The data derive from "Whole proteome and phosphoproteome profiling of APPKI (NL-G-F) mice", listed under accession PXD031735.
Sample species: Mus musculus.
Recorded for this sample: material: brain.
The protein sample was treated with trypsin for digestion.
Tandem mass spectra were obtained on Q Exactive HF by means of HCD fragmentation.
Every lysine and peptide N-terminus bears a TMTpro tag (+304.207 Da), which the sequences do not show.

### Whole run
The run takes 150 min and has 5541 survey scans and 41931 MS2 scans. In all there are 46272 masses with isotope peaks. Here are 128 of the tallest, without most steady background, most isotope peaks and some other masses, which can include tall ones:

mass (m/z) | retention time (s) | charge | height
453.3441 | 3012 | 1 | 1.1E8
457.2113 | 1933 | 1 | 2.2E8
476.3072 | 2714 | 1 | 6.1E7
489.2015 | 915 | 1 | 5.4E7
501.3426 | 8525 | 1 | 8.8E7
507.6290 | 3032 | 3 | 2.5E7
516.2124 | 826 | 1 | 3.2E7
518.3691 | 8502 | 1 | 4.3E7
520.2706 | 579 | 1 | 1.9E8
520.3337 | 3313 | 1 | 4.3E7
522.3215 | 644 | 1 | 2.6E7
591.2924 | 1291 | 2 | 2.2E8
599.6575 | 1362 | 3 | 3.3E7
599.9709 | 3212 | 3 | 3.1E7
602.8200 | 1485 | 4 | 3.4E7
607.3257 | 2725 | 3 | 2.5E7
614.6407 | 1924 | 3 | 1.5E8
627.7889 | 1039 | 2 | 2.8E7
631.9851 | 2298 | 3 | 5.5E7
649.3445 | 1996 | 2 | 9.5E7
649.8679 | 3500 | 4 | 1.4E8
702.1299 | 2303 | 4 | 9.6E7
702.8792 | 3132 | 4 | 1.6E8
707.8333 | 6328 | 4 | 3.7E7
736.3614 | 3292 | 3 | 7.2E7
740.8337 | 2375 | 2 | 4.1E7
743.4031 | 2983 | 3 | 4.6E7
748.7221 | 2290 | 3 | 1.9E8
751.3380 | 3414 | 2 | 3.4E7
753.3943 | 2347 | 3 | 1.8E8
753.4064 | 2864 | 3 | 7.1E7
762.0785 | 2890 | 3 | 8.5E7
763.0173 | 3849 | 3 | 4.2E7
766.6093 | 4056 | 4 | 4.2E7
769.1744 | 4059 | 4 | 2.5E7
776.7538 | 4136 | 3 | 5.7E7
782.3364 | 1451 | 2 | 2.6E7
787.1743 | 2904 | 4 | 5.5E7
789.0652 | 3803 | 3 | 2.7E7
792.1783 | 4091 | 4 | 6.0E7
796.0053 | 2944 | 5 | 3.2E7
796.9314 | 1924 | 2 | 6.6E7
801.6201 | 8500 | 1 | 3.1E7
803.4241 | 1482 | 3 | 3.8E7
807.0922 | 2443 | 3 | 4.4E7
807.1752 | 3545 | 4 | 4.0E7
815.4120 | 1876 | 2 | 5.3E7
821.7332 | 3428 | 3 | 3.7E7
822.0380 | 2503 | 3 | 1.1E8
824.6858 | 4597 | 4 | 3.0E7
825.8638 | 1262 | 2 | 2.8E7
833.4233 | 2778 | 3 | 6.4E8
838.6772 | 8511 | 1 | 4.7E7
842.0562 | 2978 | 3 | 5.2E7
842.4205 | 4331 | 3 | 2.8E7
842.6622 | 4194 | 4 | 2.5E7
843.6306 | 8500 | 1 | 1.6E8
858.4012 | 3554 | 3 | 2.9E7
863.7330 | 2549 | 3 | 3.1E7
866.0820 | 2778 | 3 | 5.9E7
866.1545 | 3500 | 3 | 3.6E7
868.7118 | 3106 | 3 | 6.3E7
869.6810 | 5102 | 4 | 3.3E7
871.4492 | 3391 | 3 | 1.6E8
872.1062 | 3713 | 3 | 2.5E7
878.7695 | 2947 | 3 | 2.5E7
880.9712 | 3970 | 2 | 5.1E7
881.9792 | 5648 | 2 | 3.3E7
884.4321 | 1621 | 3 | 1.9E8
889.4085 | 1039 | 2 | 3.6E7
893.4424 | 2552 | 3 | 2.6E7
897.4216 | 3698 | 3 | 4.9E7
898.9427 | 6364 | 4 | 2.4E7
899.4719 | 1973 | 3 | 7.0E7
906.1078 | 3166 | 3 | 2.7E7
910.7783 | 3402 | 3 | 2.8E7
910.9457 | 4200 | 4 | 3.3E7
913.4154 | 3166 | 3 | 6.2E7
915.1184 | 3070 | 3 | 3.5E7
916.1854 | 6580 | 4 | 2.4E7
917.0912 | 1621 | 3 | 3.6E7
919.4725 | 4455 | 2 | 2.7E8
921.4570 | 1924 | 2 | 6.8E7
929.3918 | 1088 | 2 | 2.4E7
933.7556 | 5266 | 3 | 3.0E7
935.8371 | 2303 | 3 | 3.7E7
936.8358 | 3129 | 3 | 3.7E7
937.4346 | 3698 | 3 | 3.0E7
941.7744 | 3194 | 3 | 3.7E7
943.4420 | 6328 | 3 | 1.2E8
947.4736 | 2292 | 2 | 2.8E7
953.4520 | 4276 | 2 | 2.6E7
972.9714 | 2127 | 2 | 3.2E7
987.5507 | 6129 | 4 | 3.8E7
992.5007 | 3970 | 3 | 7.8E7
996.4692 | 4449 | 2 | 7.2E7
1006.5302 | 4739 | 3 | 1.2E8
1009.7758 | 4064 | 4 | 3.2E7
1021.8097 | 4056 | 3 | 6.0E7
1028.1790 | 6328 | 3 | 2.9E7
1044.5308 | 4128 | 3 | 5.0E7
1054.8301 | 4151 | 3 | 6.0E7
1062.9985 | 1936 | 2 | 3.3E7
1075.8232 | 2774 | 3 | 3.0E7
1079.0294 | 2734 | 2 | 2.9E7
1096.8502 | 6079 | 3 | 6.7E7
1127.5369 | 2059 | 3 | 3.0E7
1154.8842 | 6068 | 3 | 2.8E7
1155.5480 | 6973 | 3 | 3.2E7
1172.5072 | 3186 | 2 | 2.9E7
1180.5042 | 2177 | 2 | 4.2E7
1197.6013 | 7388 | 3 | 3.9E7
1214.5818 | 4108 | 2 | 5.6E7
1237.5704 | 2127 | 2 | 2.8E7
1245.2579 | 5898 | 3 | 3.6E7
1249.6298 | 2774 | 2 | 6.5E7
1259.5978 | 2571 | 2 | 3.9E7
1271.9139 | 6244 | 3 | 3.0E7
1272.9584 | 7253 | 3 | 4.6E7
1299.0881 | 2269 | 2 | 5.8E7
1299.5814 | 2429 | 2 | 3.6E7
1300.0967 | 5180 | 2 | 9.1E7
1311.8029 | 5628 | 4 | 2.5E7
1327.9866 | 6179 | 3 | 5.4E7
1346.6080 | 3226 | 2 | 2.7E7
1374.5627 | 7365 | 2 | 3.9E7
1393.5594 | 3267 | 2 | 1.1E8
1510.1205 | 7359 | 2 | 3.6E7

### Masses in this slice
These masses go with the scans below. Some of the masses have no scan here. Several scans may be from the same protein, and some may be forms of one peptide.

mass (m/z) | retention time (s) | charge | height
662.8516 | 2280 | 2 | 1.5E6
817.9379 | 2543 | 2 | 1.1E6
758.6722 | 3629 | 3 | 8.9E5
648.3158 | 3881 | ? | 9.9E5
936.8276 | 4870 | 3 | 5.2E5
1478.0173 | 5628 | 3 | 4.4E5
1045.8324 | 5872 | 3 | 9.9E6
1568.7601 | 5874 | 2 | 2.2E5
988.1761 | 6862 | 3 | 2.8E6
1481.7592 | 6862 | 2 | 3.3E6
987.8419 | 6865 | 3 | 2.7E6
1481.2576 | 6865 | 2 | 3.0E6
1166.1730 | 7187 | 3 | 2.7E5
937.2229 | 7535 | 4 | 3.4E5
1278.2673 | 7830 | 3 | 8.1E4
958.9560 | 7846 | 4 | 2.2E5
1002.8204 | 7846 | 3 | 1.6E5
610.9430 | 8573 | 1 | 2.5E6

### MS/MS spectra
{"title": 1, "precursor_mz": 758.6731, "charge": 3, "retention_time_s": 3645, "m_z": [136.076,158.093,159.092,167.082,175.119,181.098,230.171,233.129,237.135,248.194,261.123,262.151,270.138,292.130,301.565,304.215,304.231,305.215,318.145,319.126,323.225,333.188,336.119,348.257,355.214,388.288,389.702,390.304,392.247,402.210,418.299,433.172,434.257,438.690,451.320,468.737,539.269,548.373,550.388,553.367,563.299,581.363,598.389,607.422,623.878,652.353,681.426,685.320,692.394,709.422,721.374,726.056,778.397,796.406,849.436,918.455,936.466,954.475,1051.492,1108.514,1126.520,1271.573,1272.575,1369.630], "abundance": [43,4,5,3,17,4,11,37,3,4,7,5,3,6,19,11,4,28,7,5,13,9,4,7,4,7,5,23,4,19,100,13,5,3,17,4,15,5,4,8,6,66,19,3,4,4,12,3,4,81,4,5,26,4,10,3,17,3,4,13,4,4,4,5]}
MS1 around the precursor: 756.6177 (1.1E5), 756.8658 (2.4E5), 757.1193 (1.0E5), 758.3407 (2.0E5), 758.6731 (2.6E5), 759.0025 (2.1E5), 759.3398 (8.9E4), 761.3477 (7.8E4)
Shortlist: {"LYQPY[+79.9663]GDSAGSLHS[+79.9663]ASR as its M+1 isotope": 0.90}
Annotated peaks:
b1 418.299
b3 709.422
b2 581.363
immonium Y 136.076
tag ion 305.215
a1 390.304
y4-H3PO4 402.210
y1 175.119
y5-H3PO4 539.269
a3 681.426
y3 333.188
a2 553.367
internal YQ 292.130
y5++ 319.126
y2 262.151
y1-NH3 158.093
b3-NH3 692.394
y12-H3PO4 1126.520
y8-H3PO4 796.406
y6-H3PO4 652.353
y8-H2O++ 438.690
y5-H3PO4++ 270.138
y10-H3PO4 954.475

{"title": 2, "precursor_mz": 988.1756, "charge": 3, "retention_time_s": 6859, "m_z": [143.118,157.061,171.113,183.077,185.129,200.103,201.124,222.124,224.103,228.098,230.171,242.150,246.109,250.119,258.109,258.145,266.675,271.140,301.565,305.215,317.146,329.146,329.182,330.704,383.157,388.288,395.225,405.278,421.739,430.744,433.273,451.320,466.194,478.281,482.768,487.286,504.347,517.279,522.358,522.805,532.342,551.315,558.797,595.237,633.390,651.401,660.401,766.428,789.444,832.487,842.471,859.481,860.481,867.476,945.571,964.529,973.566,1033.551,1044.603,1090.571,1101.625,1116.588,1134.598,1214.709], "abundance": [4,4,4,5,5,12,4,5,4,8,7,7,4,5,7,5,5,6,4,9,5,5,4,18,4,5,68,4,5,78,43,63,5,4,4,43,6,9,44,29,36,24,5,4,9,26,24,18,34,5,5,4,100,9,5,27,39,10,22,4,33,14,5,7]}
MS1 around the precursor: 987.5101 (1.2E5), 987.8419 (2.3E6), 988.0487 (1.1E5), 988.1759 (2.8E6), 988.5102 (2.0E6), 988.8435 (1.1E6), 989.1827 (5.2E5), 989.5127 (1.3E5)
Shortlist: {"QVQEAIAGISSAAQATS[+79.9663]PTDEAK as its M+1 isotope": 0.98}
Annotated peaks:
b5 860.481
y1 451.320
y2 522.358
b1 433.273
b6 973.566
b2 532.342
b4 789.444
b8 1101.625
y6 964.529
y3 651.401
b3 660.401
b7 1044.603
y4 766.428
internal AQ 200.103
y7-H3PO4 1033.551
y7-H3PO4++ 517.279
y3-H2O 633.390
y5 867.476
tag ion 305.215
internal SSA-H2O 228.098
internal QE 258.109
internal IAG 242.150
b9 1214.709
a2 504.347
internal AAQ 271.140
a5 832.487
internal SSAA 317.146
internal QEA 329.146
y8-H3PO4 1134.598
internal GIS 258.145
internal AI 185.129
a6 945.571
b5-H2O 842.471
internal SSA 246.109
a1 405.278
internal AGIS 329.182
internal GI 171.113
internal IS 201.124
internal GI-CO 143.118
y6++ 482.768

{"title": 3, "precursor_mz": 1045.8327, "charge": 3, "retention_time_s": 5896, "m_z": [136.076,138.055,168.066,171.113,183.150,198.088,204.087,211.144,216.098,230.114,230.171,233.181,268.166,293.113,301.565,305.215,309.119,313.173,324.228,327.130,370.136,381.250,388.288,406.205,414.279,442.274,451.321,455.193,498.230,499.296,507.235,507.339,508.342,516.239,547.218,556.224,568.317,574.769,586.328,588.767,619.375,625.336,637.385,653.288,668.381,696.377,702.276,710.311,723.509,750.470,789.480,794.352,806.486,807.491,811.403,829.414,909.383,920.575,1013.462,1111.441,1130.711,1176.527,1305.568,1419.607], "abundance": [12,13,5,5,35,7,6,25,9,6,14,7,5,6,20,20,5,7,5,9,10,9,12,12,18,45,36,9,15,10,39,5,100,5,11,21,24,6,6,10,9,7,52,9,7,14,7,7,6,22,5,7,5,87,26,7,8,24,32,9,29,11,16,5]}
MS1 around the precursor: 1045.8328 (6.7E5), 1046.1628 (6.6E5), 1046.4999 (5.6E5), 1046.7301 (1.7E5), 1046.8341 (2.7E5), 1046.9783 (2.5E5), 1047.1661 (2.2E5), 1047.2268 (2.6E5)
Shortlist: {"HGS[+79.9663]GADSDYENTQSGDPLLGLEGK": 0.99}
Annotated peaks:
y2 508.342
y5 807.491
y3 637.385
b1 442.274
b8-H3PO4++ 507.235
y1 451.321
internal PL-CO 183.150
b8-H3PO4 1013.462
y8 1130.711
b6-H3PO4 811.403
internal PL 211.144
b3-H3PO4 568.317
y6 920.575
y4 750.470
b8++ 556.224
tag ion 305.215
a1 414.279
b10-H3PO4 1305.568
b5-H3PO4 696.377
immonium Y 136.076
b6-H3PO4++ 406.205
b9-H3PO4 1176.527
b8-H2O++ 547.218
b2 499.296
b9-H3PO4++ 588.767
b10-H3PO4++ 653.288
internal PLLG 381.250
y3-H2O 619.375
b8 1111.441
internal NT 216.098
b6++ 455.193
b6 909.383
b4-H3PO4++ 313.173
internal NT-H2O 198.088
b11-H3PO4++ 710.311
b4-H3PO4 625.336
b10++ 702.276
b5 794.352
internal YE 293.113
internal TQ 230.114
internal PLL 324.228
y5-H2O 789.480
b11-H3PO4 1419.607
internal LG 171.113

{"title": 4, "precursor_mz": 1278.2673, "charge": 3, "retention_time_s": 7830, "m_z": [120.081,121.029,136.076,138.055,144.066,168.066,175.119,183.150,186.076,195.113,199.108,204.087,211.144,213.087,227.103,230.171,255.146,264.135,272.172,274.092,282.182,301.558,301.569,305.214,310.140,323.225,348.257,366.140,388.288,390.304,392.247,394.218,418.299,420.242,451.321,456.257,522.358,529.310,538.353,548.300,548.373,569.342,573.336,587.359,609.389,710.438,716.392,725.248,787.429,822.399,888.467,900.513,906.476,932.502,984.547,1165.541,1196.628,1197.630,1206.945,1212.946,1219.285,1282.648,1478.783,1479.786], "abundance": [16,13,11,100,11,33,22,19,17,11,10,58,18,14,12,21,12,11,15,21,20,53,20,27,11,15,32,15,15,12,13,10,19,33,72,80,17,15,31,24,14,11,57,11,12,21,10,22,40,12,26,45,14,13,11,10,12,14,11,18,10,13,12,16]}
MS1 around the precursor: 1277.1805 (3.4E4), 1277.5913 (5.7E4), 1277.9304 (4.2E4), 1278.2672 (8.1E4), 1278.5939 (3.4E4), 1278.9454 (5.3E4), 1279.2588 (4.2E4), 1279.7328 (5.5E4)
Shortlist: {"RGSWDS[+79.9663]LPDTSST[+79.9663]DRLDSVSIGSFLDTVTPR as its M+1 isotope": 0.10, "RGSWDS[+79.9663]LPDTS[+79.9663]STDRLDSVSIGSFLDTVTPR as its M+1 isotope": 0.10, "RGSWDS[+79.9663]LPDT[+79.9663]SSTDRLDSVSIGSFLDTVTPR as its M+1 isotope": 0.05, "RGSWDS[+79.9663]LPDTSS[+79.9663]TDRLDSVSIGSFLDTVTPR as its M+1 isotope": 0.05}
Annotated peaks, assuming the first:
y5 573.336
tag ion 305.214
b5-H2O 888.467
y1 175.119
y14 iso1 1479.786
immonium F 120.081
y2 272.172
b5 906.476
y2-NH3 255.146
y14 1478.783
b3-H2O 587.359

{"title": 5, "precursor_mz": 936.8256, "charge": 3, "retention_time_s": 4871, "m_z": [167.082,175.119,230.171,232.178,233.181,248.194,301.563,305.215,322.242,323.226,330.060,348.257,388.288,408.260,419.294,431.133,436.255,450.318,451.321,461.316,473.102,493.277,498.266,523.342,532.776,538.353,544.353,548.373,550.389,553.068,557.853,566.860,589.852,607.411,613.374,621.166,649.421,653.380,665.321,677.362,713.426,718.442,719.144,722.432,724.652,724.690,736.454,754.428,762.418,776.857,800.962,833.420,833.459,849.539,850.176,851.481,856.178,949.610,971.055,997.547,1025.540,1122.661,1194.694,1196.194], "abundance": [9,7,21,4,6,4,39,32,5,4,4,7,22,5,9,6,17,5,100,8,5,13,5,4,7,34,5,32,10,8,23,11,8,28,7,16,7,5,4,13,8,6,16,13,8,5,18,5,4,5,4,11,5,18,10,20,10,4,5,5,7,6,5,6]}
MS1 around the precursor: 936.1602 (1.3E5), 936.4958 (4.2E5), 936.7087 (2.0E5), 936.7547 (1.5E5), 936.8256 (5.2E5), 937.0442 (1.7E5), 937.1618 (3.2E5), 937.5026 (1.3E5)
Shortlist: {"RM[+15.9949]SKS[+79.9663]PVDS[+79.9663]SVLEGVK as its M+1 isotope": 0.30, "RM[+15.9949]SKS[+79.9663]PVDSS[+79.9663]VLEGVK as its M+1 isotope": 0.20, "RM[+15.9949]S[+79.9663]KS[+79.9663]PVDSSVLEGVK as its M+1 isotope": 0.15, "RM[+15.9949]S[+79.9663]KSPVDS[+79.9663]SVLEGVK as its M+1 isotope": 0.15}
Annotated peaks, assuming the first:
y1 451.321
tag ion 305.215
y3 607.411
y5 849.539
y4 736.454
y2 550.389
b1 461.316
y4-H2O 718.442
b2-CH4SO 544.353
b8-H3PO4++ 754.428

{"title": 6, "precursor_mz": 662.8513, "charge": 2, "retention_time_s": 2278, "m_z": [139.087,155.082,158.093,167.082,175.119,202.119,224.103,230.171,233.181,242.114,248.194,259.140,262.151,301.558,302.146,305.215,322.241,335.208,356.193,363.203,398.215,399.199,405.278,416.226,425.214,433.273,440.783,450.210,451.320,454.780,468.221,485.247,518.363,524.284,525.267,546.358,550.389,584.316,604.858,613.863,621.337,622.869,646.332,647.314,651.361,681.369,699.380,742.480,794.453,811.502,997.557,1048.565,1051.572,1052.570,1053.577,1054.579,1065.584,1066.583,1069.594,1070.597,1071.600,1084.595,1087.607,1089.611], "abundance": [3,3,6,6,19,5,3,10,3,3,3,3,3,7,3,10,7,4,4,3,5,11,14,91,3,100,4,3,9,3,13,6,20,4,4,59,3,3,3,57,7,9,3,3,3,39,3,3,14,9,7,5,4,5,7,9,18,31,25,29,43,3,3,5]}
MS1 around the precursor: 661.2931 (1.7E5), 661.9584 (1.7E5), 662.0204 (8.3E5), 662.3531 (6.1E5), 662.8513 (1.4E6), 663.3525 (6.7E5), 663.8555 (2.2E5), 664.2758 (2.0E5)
Shortlist: {"QIPVS[+79.9663]PGSR": 0.99}
Annotated peaks:
b1 433.273
y4 416.226
b2 546.358
p-H3PO4++ 613.863
y7-H3PO4 681.369
a2 518.363
y1 175.119
a1 405.278
y8-H3PO4 794.453
y4-NH3 399.199
tag ion 305.215
b5-H3PO4 811.502
y5-H3PO4 485.247
y1-NH3 158.093
y4-H2O 398.215
internal PG 155.082
y6-H3PO4 584.316
y2 262.151
internal PGS-H2O 224.103
internal PGS 242.114
b4 742.480
y3-NH3 302.146

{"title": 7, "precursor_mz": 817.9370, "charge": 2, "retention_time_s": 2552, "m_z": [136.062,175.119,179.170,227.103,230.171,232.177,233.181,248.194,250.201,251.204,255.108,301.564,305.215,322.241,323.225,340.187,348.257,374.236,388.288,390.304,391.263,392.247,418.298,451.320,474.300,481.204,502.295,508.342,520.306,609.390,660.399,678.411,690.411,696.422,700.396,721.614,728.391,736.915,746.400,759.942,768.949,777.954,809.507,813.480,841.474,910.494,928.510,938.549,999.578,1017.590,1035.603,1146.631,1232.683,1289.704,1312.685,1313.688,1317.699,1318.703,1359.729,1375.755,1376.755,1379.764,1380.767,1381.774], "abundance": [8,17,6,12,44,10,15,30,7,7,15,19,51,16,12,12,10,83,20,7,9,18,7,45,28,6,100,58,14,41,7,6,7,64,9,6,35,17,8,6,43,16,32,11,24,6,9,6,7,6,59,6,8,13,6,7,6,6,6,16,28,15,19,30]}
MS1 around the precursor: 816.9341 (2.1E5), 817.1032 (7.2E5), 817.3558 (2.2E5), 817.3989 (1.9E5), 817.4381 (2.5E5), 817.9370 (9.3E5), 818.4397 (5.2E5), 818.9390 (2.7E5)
Shortlist: {"S[+79.9663]QPELSTGK": 0.99}
Annotated peaks:
b2-H3PO4 502.295
y4 696.422
y7 1035.603
y2 508.342
tag ion 305.215
y1 451.320
p-H3PO4++ 768.949
y3 609.390
b4-H3PO4 728.391
y5 809.507
b5-H3PO4 841.474
internal PE 227.103
internal PEL 340.187
b6-H3PO4 928.510
y4-H2O 678.411
y7-H2O 1017.590
y6 938.549
y8-NH3 1146.631

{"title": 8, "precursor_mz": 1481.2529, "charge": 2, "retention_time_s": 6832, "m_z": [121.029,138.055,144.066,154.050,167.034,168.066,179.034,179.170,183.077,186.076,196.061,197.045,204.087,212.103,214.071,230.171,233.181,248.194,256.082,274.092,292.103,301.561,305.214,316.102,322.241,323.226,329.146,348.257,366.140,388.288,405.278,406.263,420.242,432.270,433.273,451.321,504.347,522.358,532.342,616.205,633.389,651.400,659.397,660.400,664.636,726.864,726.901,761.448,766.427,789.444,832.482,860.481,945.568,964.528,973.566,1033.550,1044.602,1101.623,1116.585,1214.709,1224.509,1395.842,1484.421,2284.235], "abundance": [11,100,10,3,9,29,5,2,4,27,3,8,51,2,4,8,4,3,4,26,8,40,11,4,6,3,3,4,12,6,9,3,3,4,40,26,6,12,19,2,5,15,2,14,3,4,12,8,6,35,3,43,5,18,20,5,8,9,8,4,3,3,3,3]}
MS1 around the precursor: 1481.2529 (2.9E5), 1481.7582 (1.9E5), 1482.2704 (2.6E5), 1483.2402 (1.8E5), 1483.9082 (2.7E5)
Shortlist: {"QVQEAIAGISSAAQATS[+79.9663]PTDEAK": 0.90}
Annotated peaks:
b5 860.481
b1 433.273
b4 789.444
y1 451.321
b6 973.566
b2 532.342
y6 964.528
y3 651.400
b3 660.400
y2 522.358
tag ion 305.214
b8 1101.623
a1 405.278
b7 1044.602
a4 761.448
y4 766.427
a2 504.347
a6 945.568
y3-H2O 633.389
y7-H3PO4 1033.550
b9 1214.709
internal QEA 329.146
a5 832.482

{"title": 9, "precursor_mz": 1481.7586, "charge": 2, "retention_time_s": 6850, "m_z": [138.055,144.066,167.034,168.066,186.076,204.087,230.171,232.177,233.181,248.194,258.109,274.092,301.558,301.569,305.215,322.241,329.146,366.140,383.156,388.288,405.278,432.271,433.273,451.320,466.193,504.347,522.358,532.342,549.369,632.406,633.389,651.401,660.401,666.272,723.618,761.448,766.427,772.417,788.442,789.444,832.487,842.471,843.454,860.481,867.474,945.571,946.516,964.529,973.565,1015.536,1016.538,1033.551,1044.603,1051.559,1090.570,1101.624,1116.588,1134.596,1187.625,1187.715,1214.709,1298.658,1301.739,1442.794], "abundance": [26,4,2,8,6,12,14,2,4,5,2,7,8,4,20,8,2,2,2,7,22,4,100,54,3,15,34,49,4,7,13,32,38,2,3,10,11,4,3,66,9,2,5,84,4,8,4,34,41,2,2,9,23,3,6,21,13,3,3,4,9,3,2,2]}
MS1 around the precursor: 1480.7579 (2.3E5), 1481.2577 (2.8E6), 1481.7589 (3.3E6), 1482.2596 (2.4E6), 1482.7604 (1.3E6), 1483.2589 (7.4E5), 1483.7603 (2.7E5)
Shortlist: {"QVQEAIAGISSAAQATS[+79.9663]PTDEAK as its M+1 isotope": 0.55, "QVQEAIAGISSAAQAT[+79.9663]SPTDEAK as its M+1 isotope": 0.40}
Annotated peaks, assuming the first:
b1 433.273
b5 860.481
b4 789.444
y1 451.320
b2 532.342
b6 973.565
b3 660.401
y2 522.358
y6 964.529
y3 651.401
b7 1044.603
a1 405.278
b8 1101.624
tag ion 305.215
a2 504.347
y3-H2O 633.389
y4 766.427
a4 761.448
b9 1214.709
y7-H3PO4 1033.551
a5 832.487
a6 945.571
a3 632.406
b5-NH3 843.454
y6-H2O 946.516
y5 867.474
b4-NH3 772.417
y8-H3PO4 1134.596
b5-H2O 842.471
b12-NH3 1442.794
internal QE 258.109
internal QEA 329.146
b10 1301.739

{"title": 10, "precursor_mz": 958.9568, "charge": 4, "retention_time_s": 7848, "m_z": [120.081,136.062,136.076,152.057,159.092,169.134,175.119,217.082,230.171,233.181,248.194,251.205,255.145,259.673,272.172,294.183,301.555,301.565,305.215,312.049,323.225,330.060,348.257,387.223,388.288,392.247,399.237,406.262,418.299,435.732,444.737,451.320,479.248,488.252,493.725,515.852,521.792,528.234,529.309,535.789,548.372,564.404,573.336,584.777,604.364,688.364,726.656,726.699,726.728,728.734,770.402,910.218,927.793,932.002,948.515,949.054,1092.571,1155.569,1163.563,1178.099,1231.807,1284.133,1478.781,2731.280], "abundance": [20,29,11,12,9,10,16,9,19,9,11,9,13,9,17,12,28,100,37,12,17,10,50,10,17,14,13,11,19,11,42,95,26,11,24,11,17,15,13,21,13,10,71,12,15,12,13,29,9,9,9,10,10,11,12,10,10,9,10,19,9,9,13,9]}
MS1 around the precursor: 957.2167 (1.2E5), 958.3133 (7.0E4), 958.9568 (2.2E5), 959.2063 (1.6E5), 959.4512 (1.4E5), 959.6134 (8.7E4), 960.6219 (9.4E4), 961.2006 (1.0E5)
Shortlist: {"RGS[+79.9663]WDS[+79.9663]LPDTSSTDRLDSVSIGSFLDTVTPR as its M+1 isotope": 0.60, "RGS[+79.9663]WDSLPDTS[+79.9663]STDRLDSVSIGSFLDTVTPR as its M+1 isotope": 0.10, "RGS[+79.9663]WDSLPDTSS[+79.9663]TDRLDSVSIGSFLDTVTPR as its M+1 isotope": 0.05, "RGS[+79.9663]WDSLPDT[+79.9663]SSTDRLDSVSIGSFLDTVTPR as its M+1 isotope": 0.05}
Annotated peaks, assuming the first:
y5 573.336
b5-H3PO4++ 444.737
tag ion 305.215
b5++ 493.725
immonium F 120.081
y2 272.172
y1 175.119
b6-H3PO4++ 528.234
y2-NH3 255.145
y14 1478.781
y6 688.364
b3-H3PO4++ 294.183
y8 948.515
b7-H3PO4++ 584.777
y17++ 932.002
y10 1092.571
b4-H3PO4++ 387.223
immonium W 159.092
b2++ 259.673

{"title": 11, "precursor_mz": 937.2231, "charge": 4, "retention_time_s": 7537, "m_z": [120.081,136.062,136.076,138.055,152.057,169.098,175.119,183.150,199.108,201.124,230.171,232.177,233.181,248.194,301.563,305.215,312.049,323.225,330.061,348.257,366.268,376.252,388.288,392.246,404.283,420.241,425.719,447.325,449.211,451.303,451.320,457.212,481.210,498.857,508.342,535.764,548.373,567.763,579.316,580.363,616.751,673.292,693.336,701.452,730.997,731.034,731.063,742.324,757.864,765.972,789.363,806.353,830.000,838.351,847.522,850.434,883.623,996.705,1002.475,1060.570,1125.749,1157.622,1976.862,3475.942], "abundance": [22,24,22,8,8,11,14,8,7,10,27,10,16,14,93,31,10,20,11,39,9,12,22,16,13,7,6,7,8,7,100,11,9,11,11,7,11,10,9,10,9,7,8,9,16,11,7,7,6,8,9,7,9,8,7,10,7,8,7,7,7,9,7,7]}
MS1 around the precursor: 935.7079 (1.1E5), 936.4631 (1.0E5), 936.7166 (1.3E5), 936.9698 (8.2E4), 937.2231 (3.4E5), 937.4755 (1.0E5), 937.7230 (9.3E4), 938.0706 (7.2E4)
Shortlist: {"ARS[+79.9663]M[+15.9949]DSS[+79.9663]DLSDGAVTLQEYLELKK as its M+1 isotope": 0.50, "ARS[+79.9663]M[+15.9949]DS[+79.9663]SDLSDGAVTLQEYLELKK as its M+1 isotope": 0.45, "ARSM[+15.9949]DS[+79.9663]S[+79.9663]DLSDGAVTLQEYLELKK as its M+1 isotope": 0.05}
Annotated peaks, assuming the first:
y1 451.320
a1 348.257
tag ion 305.215
immonium Y 136.076
b1 376.252
y3++ 498.857
b8-H3PO4++ 616.751
y8++ 830.000
b5++ 481.210
y6++ 701.452
y3 996.705
b13-H3PO4++ 838.351
y7++ 765.972
y4 1125.749
y2 883.623
b9-H3PO4++ 673.292

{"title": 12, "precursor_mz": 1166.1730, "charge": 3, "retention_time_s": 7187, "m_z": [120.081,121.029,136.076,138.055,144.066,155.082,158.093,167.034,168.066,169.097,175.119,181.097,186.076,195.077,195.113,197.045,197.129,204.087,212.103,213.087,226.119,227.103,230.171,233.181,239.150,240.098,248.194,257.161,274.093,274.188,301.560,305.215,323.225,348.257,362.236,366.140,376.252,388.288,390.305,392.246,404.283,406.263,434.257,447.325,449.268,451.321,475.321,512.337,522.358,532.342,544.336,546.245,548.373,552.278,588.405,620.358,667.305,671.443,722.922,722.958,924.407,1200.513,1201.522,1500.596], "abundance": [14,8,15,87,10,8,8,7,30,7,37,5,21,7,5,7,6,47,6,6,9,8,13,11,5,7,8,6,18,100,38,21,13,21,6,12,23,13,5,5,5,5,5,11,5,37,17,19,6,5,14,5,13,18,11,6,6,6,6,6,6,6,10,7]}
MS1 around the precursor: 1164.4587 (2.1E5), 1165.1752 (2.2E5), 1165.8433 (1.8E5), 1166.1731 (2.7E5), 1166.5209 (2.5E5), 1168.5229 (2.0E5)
Shortlist: {"AVLM[+15.9949]IRT[+79.9663]PEELEDDS[+79.9663]DFEQEDYDVR as its M+2 isotope": 0.90}
Annotated peaks:
y2 274.188
y1 175.119
b1 376.252
tag ion 305.215
a1 348.257
y4 552.278
b2 475.321
immonium Y 136.076
immonium F 120.081
b7-H3PO4++ 544.336
a2 447.325
b3 588.405
y9 iso1 1201.522
y1-NH3 158.093
y7 924.407
y5 667.305
y2-NH3 257.161
b4-CH4SO 671.443
y9 1200.513
y3++ 195.113

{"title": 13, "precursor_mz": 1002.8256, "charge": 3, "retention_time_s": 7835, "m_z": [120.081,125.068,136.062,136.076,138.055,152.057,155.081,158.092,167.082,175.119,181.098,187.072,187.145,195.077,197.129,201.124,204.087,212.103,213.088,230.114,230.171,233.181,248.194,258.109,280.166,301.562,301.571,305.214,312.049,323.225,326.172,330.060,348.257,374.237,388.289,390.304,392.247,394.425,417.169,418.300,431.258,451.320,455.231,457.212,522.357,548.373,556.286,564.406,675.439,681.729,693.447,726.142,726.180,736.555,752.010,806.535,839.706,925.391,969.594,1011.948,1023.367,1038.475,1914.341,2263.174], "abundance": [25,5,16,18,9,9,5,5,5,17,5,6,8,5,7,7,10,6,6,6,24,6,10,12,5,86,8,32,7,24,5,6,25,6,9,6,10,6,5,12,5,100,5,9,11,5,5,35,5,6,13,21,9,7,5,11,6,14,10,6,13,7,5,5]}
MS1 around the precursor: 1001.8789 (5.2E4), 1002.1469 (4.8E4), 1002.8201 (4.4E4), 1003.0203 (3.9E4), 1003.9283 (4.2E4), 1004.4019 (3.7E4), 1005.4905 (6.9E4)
Shortlist: {"SM[+15.9949]DS[+79.9663]SDLSDGAVTLQEYLELK as its M+1 isotope": 0.55, "SM[+15.9949]DSS[+79.9663]DLSDGAVTLQEYLELK as its M+1 isotope": 0.30}
Annotated peaks, assuming the first:
y1 451.320
y2 564.406
tag ion 305.214
immonium Y 136.076
b6-H3PO4 925.391
b6 1023.367
y3 693.447
y4 806.535
y5 969.594
b1 392.247
b7-H3PO4 1038.475
y3-H2O 675.439

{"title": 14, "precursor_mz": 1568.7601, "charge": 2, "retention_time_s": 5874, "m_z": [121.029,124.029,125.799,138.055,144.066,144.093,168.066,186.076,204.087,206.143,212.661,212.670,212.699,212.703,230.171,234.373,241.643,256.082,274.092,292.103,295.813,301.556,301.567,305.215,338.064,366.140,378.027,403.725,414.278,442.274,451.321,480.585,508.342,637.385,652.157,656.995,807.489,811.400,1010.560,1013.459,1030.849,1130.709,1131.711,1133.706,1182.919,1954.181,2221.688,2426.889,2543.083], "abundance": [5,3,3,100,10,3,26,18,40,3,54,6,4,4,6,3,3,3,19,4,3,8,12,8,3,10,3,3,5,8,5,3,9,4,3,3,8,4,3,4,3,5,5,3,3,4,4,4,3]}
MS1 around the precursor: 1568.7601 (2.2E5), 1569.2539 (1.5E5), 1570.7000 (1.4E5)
Shortlist: {"HGS[+79.9663]GADSDYENTQSGDPLLGLEGK as its M+1 isotope": 0.45, "HGSGADS[+79.9663]DYENTQSGDPLLGLEGK as its M+1 isotope": 0.20, "HGSGADSDYENTQS[+79.9663]GDPLLGLEGK as its M+1 isotope": 0.10, "HGSGADSDY[+79.9663]ENTQSGDPLLGLEGK as its M+1 isotope": 0.05}
Annotated peaks, assuming the first:
y2 508.342
b1 442.274
tag ion 305.215
y5 807.489
a1 414.278
y1 451.321
y8 iso1 1131.711
y8 1130.709
y3 637.385
b6-H3PO4 811.400
b8-H3PO4 1013.459

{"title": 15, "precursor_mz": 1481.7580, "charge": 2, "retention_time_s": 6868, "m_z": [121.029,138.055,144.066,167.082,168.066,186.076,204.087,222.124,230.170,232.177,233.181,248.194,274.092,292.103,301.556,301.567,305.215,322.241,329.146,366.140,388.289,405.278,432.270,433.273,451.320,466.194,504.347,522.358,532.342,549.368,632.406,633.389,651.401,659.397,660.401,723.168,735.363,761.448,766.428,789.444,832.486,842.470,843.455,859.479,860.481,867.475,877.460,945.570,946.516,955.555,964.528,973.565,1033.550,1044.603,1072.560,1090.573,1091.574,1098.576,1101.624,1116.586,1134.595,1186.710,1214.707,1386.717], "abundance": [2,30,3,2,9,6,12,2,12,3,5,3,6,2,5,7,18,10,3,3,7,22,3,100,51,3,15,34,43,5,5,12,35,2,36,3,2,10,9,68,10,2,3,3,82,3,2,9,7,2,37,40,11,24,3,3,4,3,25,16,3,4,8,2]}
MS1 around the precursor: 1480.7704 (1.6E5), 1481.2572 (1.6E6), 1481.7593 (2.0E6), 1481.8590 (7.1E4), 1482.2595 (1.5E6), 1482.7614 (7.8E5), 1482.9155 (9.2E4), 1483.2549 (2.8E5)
Shortlist: {"QVQEAIAGISSAAQATS[+79.9663]PTDEAK as its M+1 isotope": 0.95}
Annotated peaks:
b1 433.273
b5 860.481
b4 789.444
y1 451.320
b2 532.342
b6 973.565
y6 964.528
b3 660.401
y3 651.401
y2 522.358
b8 1101.624
b7 1044.603
a1 405.278
tag ion 305.215
a2 504.347
y3-H2O 633.389
y7-H3PO4 1033.550
a5 832.486
a4 761.448
y4 766.428
a6 945.570
b9 1214.707
y6-H2O 946.516
a3 632.406
a9 1186.710
b5-NH3 843.455
y5 867.475
y8-H3PO4 1134.595
internal QEA 329.146
b5-H2O 842.470
b6-H2O 955.555

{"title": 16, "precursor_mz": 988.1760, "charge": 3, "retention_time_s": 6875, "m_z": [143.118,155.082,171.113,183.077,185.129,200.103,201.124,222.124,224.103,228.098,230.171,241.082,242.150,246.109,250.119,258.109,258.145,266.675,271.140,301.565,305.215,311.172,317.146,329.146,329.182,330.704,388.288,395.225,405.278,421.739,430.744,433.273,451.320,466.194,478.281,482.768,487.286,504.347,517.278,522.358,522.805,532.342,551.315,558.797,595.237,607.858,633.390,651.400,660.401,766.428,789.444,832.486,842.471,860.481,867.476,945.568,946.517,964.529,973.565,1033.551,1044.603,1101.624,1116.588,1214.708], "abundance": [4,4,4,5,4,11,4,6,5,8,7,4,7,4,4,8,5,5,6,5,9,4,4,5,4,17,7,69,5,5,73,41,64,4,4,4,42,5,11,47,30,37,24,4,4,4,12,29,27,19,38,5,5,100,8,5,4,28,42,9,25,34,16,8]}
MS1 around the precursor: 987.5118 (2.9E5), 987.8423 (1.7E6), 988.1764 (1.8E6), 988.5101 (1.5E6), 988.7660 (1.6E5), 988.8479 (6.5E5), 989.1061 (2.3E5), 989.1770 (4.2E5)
Shortlist: {"QVQEAIAGISSAAQATS[+79.9663]PTDEAK as its M+1 isotope": 0.95}
Annotated peaks:
b5 860.481
y1 451.320
y2 522.358
b6 973.565
b1 433.273
b4 789.444
b2 532.342
b8 1101.624
y3 651.400
y6 964.529
b3 660.401
b7 1044.603
y4 766.428
y3-H2O 633.390
internal AQ 200.103
y7-H3PO4++ 517.278
y7-H3PO4 1033.551
tag ion 305.215
internal SSA-H2O 228.098
y5 867.476
b9 1214.708
internal QE 258.109
internal IAG 242.150
internal AAQ 271.140
a1 405.278
a2 504.347
b5-H2O 842.471
a6 945.568
a5 832.486
internal QEA 329.146
internal GIS 258.145
internal GI-CO 143.118
internal SSA 246.109
internal AGIS 329.182
internal GI 171.113
y6++ 482.768
internal SSAA 317.146
y6-H2O 946.517
internal AI 185.129
internal IS 201.124

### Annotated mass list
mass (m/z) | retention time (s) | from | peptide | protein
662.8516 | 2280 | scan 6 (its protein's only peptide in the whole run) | QIPVS[+79.9663]PGSR | Tmem88 (rests on one peptide)
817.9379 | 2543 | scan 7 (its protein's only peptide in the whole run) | S[+79.9663]QPELSTGK | Pex5l (rests on one peptide)
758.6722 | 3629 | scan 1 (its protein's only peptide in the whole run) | LYQPY[+79.9663]GDSAGSLHS[+79.9663]ASR as its M+1 isotope | Celsr2 (rests on one peptide)
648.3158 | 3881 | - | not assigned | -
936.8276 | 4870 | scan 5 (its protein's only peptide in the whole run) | RM[+15.9949]SKS[+79.9663]PVDS[+79.9663]SVLEGVK as its M+1 isotope (only a guess) | Pex5l, if the peptide is right (rests on one peptide)
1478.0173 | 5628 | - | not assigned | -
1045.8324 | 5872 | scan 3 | HGS[+79.9663]GADSDYENTQSGDPLLGLEGK | Git1
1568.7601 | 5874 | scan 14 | HGS[+79.9663]GADSDYENTQSGDPLLGLEGK as its M+1 isotope (only a guess) | Git1, if the peptide is right
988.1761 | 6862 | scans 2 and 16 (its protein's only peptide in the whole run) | QVQEAIAGISSAAQATS[+79.9663]PTDEAK as its M+1 isotope | Ctnna2 (rests on one peptide)
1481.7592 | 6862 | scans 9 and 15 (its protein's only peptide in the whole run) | QVQEAIAGISSAAQATS[+79.9663]PTDEAK as its M+1 isotope | Ctnna2 (rests on one peptide)
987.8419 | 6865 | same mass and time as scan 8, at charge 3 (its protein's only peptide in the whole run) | QVQEAIAGISSAAQATS[+79.9663]PTDEAK | Ctnna2 (rests on one peptide)
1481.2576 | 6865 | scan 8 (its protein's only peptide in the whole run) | QVQEAIAGISSAAQATS[+79.9663]PTDEAK | Ctnna2 (rests on one peptide)
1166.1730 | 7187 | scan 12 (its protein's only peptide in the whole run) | AVLM[+15.9949]IRT[+79.9663]PEELEDDS[+79.9663]DFEQEDYDVR as its M+2 isotope | Ctnna2 (rests on one peptide)
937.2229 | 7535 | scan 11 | ARS[+79.9663]M[+15.9949]DSS[+79.9663]DLSDGAVTLQEYLELKK as its M+1 isotope (site uncertain) | Git1
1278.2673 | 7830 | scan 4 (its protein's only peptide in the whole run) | RGSWDS[+79.9663]LPDTSST[+79.9663]DRLDSVSIGSFLDTVTPR as its M+1 isotope (only a guess) | Lurap1, if the peptide is right (rests on one peptide)
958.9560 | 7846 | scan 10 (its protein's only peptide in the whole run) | RGS[+79.9663]WDS[+79.9663]LPDTSSTDRLDSVSIGSFLDTVTPR as its M+1 isotope (site uncertain) | Lurap1 (rests on one peptide)
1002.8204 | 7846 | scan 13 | SM[+15.9949]DS[+79.9663]SDLSDGAVTLQEYLELK as its M+1 isotope (site uncertain) | Git1
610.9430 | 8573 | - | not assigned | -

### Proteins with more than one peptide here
- Scans 2, 8, 9, 12, 15 and 16: 2 peptides of Catenin alpha-2 (Ctnna2, Q61301). These scans cover residues 246-268 and 626-650 of its 953 residues.
- Scans 3, 11 and 13: 3 peptides of ARF GTPase-activating protein GIT1 (Git1, Q68FF6). These scans cover residues 417-440 and 599-622 of its 770 residues. Scan 14 may belong here too.